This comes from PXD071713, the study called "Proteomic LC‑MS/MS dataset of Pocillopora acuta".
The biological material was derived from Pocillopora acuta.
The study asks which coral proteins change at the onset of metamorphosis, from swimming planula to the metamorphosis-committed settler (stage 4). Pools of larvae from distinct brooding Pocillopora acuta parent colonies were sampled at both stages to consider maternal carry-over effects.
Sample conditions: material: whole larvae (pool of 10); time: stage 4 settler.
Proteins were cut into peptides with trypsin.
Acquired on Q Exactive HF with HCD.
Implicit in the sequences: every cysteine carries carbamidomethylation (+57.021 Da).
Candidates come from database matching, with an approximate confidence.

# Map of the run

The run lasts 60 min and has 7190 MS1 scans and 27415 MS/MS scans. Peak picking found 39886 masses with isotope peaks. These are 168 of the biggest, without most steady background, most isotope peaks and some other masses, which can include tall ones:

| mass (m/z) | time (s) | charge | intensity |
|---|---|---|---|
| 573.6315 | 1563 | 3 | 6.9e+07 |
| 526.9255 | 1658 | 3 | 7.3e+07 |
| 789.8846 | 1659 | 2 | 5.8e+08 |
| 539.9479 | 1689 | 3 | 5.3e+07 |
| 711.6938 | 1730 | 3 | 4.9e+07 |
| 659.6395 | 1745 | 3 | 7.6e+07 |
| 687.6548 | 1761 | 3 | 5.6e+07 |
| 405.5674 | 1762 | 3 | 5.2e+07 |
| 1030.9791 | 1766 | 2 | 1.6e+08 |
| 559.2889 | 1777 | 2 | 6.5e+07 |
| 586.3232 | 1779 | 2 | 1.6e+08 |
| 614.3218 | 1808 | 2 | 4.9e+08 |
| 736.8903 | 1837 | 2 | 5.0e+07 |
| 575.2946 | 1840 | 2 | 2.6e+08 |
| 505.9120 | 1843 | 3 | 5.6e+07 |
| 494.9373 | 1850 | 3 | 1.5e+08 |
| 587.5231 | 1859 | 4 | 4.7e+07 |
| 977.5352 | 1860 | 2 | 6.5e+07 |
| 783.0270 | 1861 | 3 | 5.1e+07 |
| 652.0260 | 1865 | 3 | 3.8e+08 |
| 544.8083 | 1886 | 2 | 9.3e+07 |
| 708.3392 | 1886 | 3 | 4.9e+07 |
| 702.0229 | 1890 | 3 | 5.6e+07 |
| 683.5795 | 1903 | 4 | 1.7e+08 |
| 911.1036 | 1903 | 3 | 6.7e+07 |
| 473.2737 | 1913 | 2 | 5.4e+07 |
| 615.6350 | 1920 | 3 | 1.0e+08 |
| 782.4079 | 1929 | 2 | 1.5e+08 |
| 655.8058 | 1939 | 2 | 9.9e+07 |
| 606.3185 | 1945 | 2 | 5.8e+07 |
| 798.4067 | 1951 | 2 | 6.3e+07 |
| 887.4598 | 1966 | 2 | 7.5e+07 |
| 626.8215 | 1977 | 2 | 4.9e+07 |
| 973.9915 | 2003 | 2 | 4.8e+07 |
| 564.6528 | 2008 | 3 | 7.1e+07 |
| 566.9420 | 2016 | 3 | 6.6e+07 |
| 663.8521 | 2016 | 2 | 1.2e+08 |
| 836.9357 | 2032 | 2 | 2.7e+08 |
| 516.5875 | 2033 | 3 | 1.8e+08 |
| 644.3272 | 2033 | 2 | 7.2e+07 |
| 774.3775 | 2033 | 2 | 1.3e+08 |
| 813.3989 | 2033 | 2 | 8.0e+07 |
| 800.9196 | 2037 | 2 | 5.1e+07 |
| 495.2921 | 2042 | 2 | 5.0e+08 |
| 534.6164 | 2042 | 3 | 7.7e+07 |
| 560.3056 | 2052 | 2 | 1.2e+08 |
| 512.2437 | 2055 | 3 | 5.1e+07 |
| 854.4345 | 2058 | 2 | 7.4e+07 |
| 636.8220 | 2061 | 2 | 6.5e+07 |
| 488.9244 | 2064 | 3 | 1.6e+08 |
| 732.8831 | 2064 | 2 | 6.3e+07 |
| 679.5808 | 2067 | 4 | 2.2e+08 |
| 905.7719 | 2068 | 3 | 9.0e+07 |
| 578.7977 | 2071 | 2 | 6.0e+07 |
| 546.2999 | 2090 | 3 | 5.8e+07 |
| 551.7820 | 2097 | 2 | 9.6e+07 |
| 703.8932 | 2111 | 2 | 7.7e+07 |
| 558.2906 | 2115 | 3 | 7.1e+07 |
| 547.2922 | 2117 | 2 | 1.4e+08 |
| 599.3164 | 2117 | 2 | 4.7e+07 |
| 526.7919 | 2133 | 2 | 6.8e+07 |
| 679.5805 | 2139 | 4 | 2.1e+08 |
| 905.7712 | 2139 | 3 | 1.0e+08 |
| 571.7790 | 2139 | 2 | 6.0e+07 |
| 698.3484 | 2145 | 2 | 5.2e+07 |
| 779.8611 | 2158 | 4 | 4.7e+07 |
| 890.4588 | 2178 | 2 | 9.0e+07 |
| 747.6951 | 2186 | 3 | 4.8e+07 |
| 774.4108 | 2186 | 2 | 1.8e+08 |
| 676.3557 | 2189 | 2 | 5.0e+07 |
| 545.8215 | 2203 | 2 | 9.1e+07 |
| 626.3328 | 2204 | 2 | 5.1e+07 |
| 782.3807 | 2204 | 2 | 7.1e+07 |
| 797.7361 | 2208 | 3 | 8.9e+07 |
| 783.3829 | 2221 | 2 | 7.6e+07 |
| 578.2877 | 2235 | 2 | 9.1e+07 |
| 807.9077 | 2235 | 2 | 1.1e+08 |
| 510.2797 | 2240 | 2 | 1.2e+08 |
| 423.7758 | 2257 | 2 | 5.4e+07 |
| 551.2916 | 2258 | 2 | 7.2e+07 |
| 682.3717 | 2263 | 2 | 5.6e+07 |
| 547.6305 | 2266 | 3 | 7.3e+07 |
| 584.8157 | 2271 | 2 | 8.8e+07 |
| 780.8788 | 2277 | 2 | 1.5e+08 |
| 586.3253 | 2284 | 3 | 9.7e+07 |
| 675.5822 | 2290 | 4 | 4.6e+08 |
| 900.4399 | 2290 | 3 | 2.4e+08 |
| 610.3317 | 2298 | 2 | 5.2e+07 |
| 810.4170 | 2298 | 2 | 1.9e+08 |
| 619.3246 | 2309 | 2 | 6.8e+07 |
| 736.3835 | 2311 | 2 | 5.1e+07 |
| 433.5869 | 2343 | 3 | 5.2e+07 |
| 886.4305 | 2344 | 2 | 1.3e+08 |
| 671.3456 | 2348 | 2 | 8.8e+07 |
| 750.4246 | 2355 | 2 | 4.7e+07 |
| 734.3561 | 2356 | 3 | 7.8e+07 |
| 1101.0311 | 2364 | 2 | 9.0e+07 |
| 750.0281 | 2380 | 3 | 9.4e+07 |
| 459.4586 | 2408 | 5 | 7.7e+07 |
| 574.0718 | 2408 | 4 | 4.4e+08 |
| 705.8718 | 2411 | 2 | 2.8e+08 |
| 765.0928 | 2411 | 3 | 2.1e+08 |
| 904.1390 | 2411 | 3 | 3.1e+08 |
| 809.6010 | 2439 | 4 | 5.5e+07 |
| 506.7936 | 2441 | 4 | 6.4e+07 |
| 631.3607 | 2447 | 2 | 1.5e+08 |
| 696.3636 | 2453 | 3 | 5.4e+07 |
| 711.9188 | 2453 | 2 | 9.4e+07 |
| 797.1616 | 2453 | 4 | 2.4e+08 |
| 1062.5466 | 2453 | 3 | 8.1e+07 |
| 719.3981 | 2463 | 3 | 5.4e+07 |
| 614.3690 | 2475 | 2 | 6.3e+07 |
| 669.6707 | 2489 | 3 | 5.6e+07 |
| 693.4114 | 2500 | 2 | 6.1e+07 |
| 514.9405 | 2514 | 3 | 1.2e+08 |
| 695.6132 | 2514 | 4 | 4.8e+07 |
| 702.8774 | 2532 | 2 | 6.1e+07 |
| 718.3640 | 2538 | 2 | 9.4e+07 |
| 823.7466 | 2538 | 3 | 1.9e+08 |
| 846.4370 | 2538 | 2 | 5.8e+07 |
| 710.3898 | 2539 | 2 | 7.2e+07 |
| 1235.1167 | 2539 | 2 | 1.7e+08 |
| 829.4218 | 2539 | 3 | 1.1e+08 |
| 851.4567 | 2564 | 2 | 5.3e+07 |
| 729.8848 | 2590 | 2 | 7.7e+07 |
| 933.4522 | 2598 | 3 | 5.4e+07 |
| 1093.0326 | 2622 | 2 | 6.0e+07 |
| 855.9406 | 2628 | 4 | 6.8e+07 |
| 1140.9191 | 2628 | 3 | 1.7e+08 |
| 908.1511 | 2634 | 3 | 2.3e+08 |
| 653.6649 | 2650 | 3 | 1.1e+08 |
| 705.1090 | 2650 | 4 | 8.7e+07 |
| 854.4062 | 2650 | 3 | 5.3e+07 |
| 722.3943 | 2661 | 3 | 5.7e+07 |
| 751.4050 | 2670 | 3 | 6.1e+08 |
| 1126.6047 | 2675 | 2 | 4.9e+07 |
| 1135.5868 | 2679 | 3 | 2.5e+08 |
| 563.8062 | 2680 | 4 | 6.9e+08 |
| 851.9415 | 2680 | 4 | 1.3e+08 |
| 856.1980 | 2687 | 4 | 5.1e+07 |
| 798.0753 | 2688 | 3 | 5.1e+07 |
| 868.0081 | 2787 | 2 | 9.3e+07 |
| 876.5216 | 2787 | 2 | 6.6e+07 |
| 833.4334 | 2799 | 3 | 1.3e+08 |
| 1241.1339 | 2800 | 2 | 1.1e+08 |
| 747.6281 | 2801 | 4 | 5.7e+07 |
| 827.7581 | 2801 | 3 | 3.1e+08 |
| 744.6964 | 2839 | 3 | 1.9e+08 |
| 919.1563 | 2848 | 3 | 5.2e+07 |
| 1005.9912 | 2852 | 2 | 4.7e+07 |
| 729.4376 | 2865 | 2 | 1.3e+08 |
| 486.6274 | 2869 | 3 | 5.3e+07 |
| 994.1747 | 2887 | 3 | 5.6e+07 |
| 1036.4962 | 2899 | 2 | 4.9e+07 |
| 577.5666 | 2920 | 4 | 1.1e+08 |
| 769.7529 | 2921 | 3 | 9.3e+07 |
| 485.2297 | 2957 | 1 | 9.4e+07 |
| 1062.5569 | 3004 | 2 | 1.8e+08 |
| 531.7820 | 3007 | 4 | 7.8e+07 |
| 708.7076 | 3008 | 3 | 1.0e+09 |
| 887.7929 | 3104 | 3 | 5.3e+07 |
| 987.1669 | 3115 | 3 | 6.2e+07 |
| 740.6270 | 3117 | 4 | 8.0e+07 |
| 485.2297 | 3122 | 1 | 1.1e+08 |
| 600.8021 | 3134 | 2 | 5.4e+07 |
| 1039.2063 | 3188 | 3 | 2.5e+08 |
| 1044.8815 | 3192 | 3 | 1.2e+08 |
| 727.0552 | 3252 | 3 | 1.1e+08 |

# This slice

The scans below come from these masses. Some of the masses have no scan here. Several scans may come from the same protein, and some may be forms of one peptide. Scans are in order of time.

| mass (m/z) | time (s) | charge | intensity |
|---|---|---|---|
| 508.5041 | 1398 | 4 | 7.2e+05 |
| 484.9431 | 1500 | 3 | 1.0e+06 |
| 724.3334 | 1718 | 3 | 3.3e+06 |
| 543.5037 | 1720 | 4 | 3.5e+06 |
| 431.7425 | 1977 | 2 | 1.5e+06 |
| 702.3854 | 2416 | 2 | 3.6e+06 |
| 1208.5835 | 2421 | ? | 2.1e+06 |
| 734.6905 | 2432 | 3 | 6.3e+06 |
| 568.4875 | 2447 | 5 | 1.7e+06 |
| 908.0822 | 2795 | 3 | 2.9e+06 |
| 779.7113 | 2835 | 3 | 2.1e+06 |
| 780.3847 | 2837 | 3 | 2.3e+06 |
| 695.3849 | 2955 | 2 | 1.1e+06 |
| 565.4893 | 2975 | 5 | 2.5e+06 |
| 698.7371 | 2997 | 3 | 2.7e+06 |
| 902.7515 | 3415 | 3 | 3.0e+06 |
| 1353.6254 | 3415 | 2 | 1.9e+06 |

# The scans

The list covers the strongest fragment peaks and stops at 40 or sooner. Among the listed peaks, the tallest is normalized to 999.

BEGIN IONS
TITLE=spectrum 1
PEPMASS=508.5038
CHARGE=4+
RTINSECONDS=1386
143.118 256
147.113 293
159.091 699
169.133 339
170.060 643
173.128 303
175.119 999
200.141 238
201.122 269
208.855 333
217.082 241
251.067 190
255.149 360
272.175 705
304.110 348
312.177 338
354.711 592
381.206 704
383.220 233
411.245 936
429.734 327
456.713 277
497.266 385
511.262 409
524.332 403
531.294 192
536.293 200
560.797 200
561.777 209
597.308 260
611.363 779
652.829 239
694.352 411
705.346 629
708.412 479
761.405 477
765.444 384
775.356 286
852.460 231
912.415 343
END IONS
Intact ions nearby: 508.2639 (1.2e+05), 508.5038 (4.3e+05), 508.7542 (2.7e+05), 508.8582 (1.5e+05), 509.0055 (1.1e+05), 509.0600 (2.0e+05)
Marked peaks: nothing assigned
Interpretation: unknown

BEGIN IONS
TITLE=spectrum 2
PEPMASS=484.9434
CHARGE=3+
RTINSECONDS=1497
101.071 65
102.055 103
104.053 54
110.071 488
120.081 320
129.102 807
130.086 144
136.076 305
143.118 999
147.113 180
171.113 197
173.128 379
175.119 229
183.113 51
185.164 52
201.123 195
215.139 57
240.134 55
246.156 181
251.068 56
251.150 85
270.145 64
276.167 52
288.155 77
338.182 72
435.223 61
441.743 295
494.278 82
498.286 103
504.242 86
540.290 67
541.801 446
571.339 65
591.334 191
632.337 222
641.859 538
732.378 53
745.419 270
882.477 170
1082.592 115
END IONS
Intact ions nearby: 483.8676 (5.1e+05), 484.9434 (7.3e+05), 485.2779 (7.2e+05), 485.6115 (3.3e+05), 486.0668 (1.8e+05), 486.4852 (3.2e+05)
Marked peaks: imm(H) at 110.07, y9++ at 541.80, y7++ at 441.74, y6 at 745.42, y1 at 175.12, y5 at 632.34, y10++ at 591.33, y2 at 246.16, y7 at 882.48, y9 at 1082.59, imm(E) at 102.06, y8++ at 498.29, y4 at 504.24, int(SLH) at 338.18, b6 at 571.34
Interpretation: GTLVSLHLKEEAR, probability 40%; else GLTVSLHLKEEAR, probability 35%; else something unlisted, probability 25%
The peaks leave doubt about the order of one residue pair.

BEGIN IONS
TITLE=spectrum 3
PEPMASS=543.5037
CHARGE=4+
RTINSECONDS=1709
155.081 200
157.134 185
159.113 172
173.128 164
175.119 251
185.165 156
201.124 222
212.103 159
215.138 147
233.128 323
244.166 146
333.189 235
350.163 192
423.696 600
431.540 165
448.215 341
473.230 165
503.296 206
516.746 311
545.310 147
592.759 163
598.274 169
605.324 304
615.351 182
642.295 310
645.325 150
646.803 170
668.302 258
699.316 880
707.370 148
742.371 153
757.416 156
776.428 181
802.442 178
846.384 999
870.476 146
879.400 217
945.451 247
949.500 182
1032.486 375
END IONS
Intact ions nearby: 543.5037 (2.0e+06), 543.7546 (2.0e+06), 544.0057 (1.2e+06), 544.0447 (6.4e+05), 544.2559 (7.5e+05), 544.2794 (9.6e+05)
Marked peaks: y8 at 846.38, y7 at 699.32, y8++ at 423.70, y10 at 1032.49, b4 at 448.22, y10++ at 516.75, y6 at 642.30, b6 at 668.30, y1 at 175.12, y9 at 945.45, y3 at 333.19, b9 at 879.40, int(GP) at 155.08, y7++ at 350.16, y12++ at 646.80, y11++ at 598.27, y12+++ at 431.54, y9++ at 473.23, int(GPG) at 212.10
Interpretation: GKDFYGPGGPYSVFGGHDASR, probability 99%

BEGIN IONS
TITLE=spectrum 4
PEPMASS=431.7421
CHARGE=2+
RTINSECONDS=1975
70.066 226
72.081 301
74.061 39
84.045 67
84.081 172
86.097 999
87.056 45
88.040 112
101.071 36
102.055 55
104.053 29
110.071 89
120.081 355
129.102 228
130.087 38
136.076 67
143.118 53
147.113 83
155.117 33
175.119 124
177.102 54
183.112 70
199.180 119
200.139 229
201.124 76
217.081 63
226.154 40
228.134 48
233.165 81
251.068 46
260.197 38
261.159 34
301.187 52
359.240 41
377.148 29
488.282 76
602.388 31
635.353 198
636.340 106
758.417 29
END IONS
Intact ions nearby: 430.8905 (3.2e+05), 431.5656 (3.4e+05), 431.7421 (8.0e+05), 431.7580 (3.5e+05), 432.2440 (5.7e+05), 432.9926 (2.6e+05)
Marked peaks: imm(L/I) at 86.10, imm(F) at 120.08, a2 at 200.14, y1-H2O at 129.10, y5 at 635.35, imm(K-NH3) at 84.08, y1 at 147.11, b4 at 488.28, b2 at 228.13, imm(N) at 87.06, y1-NH3 at 130.09, y2 at 261.16
Interpretation: INFLNNK, probability 70%; else NLFELAR, probability 5%; else something unlisted, probability 25%
More than one peptide fits the precursor and some of the fragments.

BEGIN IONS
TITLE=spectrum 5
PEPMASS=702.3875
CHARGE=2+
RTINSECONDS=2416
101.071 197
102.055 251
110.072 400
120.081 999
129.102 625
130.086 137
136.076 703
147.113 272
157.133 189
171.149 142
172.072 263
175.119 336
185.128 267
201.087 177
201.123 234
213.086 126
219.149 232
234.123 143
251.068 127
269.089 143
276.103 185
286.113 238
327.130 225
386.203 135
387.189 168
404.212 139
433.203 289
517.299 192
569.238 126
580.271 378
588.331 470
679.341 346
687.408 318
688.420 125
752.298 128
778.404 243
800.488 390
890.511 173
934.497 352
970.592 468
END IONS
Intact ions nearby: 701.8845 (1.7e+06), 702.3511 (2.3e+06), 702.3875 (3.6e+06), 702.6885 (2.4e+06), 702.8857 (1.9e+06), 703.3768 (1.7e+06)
Marked peaks: y1 at 175.12, b2 at 185.13, imm(E) at 102.06, a2 at 157.13, y8 at 890.51
Interpretation: LAEAEASLM(+15.99)ALLR, probability 55%; else something unlisted, probability 45%
Likely interfering peptide: GM(+15.99)ALNLEPDNVGVVVFGNDK/3 at m/z 702.02, with y1 at 147.11, b3 at 276.10, y4 at 433.20, y5 at 580.27, y6 at 679.34, y7 at 778.40, y9 at 934.50

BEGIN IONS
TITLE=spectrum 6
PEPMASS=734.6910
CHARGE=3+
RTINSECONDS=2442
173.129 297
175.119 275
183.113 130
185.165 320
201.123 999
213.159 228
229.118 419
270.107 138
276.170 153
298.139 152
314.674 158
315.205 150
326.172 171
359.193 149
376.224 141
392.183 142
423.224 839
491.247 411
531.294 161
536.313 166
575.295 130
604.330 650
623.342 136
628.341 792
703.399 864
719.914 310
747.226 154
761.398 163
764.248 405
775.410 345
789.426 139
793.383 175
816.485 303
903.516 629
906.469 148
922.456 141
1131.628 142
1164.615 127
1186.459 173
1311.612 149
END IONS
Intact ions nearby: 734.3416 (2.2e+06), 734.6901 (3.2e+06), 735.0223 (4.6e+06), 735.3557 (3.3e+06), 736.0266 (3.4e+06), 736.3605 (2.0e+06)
Marked peaks: y6 at 703.40, int(PPLD) at 423.22, y5 at 604.33, y8 at 903.52, y4 at 491.25, b7 at 764.25, y13++ at 719.91, y7 at 816.49, int(PLD) at 326.17, b7-NH3 at 747.23, y3-NH3 at 359.19, y10 at 1131.63, y3 at 376.22, int(PPLDIS) at 623.34
Interpretation: ASSDCENPPLDISIVIDQTK, probability 90%

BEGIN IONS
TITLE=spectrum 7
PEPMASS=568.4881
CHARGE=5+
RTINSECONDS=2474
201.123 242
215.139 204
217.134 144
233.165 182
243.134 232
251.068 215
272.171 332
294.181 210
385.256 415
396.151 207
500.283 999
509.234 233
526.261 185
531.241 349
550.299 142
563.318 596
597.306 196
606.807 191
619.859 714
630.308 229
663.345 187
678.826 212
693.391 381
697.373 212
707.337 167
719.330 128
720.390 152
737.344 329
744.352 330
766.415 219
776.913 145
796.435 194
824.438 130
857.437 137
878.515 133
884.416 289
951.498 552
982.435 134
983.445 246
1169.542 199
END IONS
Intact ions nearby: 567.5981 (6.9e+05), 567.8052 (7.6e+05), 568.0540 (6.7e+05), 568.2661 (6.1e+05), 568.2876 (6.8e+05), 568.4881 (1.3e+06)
Marked peaks: b2 at 243.13, y10++ at 678.83, a2 at 215.14, y9++ at 597.31, y5 at 720.39, b16-H2O++ at 857.44
Interpretation: LEVSEAGTHM(+15.99)AILLYSWEAHLWHK with an M+1 precursor, probability 60%; else something unlisted, probability 40%

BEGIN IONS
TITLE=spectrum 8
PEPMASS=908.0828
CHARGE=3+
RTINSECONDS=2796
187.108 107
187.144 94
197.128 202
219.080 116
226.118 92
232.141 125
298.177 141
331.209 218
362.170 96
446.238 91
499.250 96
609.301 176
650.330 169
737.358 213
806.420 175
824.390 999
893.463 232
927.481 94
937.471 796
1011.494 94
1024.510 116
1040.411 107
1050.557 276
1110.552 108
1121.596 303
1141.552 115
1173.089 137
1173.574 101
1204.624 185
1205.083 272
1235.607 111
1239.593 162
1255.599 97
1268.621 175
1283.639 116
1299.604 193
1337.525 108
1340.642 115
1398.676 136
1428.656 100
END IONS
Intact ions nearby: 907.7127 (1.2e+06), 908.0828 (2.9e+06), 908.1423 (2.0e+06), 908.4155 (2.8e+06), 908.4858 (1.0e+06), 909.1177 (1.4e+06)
Marked peaks: y7 at 824.39, y8 at 937.47, y10 at 1121.60, y9 at 1050.56, y3 at 331.21, y6 at 737.36, y5 at 609.30, y11 at 1268.62, y2 at 232.14, int(AM(+15.99)) at 219.08, b13-H2O at 1337.53, b2 at 187.11, b3-H2O at 226.12, y4 at 446.24
Interpretation: SVGADNYDAM(+15.99)LDSVM(+15.99)ALISQYDVGR, probability 99%

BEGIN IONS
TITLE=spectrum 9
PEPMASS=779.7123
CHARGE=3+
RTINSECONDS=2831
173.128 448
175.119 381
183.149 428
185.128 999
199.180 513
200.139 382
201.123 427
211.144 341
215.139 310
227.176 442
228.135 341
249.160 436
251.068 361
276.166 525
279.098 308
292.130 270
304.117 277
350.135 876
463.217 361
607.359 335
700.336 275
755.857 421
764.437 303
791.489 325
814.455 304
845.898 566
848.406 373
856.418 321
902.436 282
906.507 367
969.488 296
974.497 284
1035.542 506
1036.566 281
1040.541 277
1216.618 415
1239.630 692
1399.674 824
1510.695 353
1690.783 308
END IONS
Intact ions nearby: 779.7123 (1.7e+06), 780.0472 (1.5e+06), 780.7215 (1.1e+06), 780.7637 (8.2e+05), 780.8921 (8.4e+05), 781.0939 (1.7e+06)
Marked peaks: b2 at 185.13, int(ADY) at 350.14, y12 at 1399.67, y11 at 1239.63, y14++ at 845.90, y9 at 1035.54, y13-NH3++ at 755.86, y8 at 906.51, int(IADY) at 463.22, y13-NH3 at 1510.70, y5 at 607.36, y7 at 791.49, y14 at 1690.78, y15++ at 902.44, y12++ at 700.34
Interpretation: AIADYLYQCGFEDALNAFKK, probability 90%

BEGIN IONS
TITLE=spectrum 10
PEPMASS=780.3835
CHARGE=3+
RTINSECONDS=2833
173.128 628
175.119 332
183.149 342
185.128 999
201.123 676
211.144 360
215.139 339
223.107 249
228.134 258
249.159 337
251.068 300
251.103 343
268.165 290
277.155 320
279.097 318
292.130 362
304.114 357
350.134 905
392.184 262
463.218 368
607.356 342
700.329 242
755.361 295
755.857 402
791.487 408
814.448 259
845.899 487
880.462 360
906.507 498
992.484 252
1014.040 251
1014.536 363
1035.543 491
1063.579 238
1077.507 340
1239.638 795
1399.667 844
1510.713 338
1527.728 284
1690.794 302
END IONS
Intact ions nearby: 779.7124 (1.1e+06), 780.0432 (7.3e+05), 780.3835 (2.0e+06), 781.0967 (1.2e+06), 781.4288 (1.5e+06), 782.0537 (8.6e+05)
Marked peaks: b2 at 185.13, int(ADY) at 350.13, y12 at 1399.67, y11 at 1239.64, y8 at 906.51, y9 at 1035.54, y14++ at 845.90, y7 at 791.49, y13-NH3++ at 755.86, int(IADY) at 463.22, int(YQ) at 292.13, int(DY-CO) at 251.10, y5 at 607.36, y13-NH3 at 1510.71, int(YL-CO) at 249.16, int(YL) at 277.16, int(DY) at 279.10, y14 at 1690.79, y13-H2O++ at 755.36, y13 at 1527.73, int(DYL) at 392.18, int(LN) at 228.13
Interpretation: AIADYLYQCGFEDALNAFKK with an M+2 precursor, probability 90%

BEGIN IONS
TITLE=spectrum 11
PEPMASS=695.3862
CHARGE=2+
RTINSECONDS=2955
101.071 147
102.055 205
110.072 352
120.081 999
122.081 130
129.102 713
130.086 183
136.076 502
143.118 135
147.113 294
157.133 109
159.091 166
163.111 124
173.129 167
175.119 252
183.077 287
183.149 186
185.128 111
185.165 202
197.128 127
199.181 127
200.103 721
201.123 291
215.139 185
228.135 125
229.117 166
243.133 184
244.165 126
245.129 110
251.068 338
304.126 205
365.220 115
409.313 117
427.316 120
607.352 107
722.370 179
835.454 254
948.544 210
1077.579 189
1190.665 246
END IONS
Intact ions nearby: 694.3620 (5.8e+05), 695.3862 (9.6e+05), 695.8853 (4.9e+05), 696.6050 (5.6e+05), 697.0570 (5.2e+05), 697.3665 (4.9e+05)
Marked peaks: imm(F) at 120.08, b2 at 200.10, y1-H2O at 129.10, y1 at 147.11, y2-NH3 at 201.12, b2-NH3 at 183.08, y7 at 835.45, y10 at 1190.67, y8 at 948.54, imm(E) at 102.06, y9 at 1077.58, int(LE-CO) at 215.14, int(LE) at 243.13, y1-NH3 at 130.09, y6 at 722.37, int(LD) at 229.12, imm(Q) at 101.07, y3 at 365.22, y5 at 607.35
Interpretation: AQLEILDELFAK, probability 99%

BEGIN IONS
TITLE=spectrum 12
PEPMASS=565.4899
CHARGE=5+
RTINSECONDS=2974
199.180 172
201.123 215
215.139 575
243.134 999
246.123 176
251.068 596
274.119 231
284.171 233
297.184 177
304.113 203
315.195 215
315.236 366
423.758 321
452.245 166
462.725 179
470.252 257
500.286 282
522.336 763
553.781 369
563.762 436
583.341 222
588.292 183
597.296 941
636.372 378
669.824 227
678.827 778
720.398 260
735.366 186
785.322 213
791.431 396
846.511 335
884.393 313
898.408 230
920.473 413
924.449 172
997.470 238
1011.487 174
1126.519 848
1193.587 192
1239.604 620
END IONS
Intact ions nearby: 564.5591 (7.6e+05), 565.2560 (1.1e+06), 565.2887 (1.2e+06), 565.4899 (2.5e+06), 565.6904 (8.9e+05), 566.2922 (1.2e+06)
Marked peaks: b2 at 243.13, y9++ at 597.30, b11 at 1126.52, y10++ at 678.83, b12 at 1239.60, a2 at 215.14, b11++ at 563.76, y7 at 920.47, y6 at 791.43, y8++ at 553.78, y5 at 720.40, y3 at 470.25, y2 at 284.17, int(SW) at 274.12, y10-H2O++ at 669.82, y4 at 583.34, y9 at 1193.59, y11++ at 735.37, y9-H2O++ at 588.29, b9++ at 462.73, int(SW-CO) at 246.12, b9 at 924.45
Interpretation: LEVSEAGTHMAILLYSWEAHLWHK with an M+2 precursor, probability 99%

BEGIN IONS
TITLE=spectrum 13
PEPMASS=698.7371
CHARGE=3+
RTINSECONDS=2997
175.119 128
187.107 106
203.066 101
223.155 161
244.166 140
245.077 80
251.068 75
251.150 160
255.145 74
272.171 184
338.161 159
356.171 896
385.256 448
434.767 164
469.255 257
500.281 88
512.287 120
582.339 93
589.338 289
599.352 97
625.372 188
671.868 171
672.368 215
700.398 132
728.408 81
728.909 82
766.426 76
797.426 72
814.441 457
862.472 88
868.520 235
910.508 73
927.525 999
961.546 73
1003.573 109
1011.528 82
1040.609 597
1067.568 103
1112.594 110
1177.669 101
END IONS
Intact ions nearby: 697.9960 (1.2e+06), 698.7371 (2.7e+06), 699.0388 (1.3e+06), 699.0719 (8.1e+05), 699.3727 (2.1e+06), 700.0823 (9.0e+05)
Marked peaks: nothing assigned
Interpretation: no peptide assigned

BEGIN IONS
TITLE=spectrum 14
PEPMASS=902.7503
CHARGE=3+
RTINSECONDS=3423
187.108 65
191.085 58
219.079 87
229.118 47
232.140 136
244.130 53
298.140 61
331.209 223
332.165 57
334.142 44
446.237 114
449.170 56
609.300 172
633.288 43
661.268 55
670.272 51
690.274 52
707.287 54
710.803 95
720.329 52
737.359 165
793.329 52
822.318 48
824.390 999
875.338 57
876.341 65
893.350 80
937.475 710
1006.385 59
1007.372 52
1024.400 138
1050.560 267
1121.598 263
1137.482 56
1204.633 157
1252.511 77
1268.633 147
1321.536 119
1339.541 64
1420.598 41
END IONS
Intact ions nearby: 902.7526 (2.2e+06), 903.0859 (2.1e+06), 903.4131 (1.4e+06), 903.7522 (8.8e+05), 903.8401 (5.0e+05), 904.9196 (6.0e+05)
Compared with scan 8, this peptide measures about 16.00 Da lighter. The peaks in common include scan 8's y4, y5, y6, y7, y8, y9, y10 and y11.
Marked peaks: y7 at 824.39, y8 at 937.48, y9 at 1050.56, y10 at 1121.60, y3 at 331.21, y5 at 609.30, y6 at 737.36, y11-CH4SO at 1204.63, y11 at 1268.63, b10 at 1024.40, y2 at 232.14, b13-H2O at 1321.54, y4 at 446.24, int(M(+15.99)A) at 219.08, b12 at 1252.51, b2 at 187.11, b9-NH3 at 876.34, b13 at 1339.54, b10-H2O at 1006.39, int(M(+15.99)A-CO) at 191.09, int(M(+15.99)AL) at 332.17, b11 at 1137.48, int(DSVM(+15.99)) at 449.17, b3 at 244.13, b7-NH3 at 690.27, y6-NH3 at 720.33, b10-NH3 at 1007.37, b8 at 822.32, int(LD) at 229.12, int(SVM(+15.99)) at 334.14, b14-H2O at 1420.60
Interpretation: SVGADNYDAMLDSVM(+15.99)ALISQYDVGR, probability 99%

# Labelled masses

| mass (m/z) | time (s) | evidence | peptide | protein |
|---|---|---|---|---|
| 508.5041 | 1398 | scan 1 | no label | - |
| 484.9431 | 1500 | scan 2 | GTLVSLHLKEEAR (only a guess) | - |
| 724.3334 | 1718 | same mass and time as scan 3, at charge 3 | GKDFYGPGGPYSVFGGHDASR | Cytochrome b5 heme-binding domain-containing protein (A0A3M6V3E2) |
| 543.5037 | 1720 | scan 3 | GKDFYGPGGPYSVFGGHDASR | Cytochrome b5 heme-binding domain-containing protein (A0A3M6V3E2) |
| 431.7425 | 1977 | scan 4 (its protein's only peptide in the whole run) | INFLNNK (uncertain) | Uncharacterized protein (A0A3M6U0G1), if the peptide is right (rests on one peptide) |
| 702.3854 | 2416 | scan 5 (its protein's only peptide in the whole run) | LAEAEASLM(+15.99)ALLR (uncertain) | Tektin (A0A3M6TVP2), if the peptide is right (rests on one peptide) |
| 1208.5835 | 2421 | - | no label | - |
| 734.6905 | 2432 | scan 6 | ASSDCENPPLDISIVIDQTK | VWFA domain-containing protein (A0AAU9WQ06) |
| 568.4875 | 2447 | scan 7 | LEVSEAGTHM(+15.99)AILLYSWEAHLWHK with an M+1 precursor (uncertain) | VWFA domain-containing protein (A0AAU9WQ06), if the peptide is right |
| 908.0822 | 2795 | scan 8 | SVGADNYDAM(+15.99)LDSVM(+15.99)ALISQYDVGR | VWFA domain-containing protein (A0AAU9WQ06) |
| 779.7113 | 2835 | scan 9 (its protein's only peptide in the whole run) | AIADYLYQCGFEDALNAFKK | Lissencephaly-1 homolog (A0A3M6UDD9) (rests on one peptide) |
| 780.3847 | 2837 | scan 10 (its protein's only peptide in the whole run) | AIADYLYQCGFEDALNAFKK with an M+2 precursor | Lissencephaly-1 homolog (A0A3M6UDD9) (rests on one peptide) |
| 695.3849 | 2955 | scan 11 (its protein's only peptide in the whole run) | AQLEILDELFAK | Homeobox domain-containing protein (A0A3M6TYT3) (rests on one peptide) |
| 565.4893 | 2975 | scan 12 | LEVSEAGTHMAILLYSWEAHLWHK with an M+2 precursor | VWFA domain-containing protein (A0AAU9WQ06) |
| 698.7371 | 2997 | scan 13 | no label | - |
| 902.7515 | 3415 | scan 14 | SVGADNYDAMLDSVM(+15.99)ALISQYDVGR | VWFA domain-containing protein (A0AAU9WQ06) |
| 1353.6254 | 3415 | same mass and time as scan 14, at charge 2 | SVGADNYDAMLDSVM(+15.99)ALISQYDVGR | VWFA domain-containing protein (A0AAU9WQ06) |

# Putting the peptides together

- Scans 6, 8, 12 and 14: 3 peptides of VWFA domain-containing protein (PMEA_00009234, A0AAU9WQ06, Pocillopora meandrina). These scans cover residues 12-56 and 593-616 of its 1151 residues. Scan 7 may belong here too.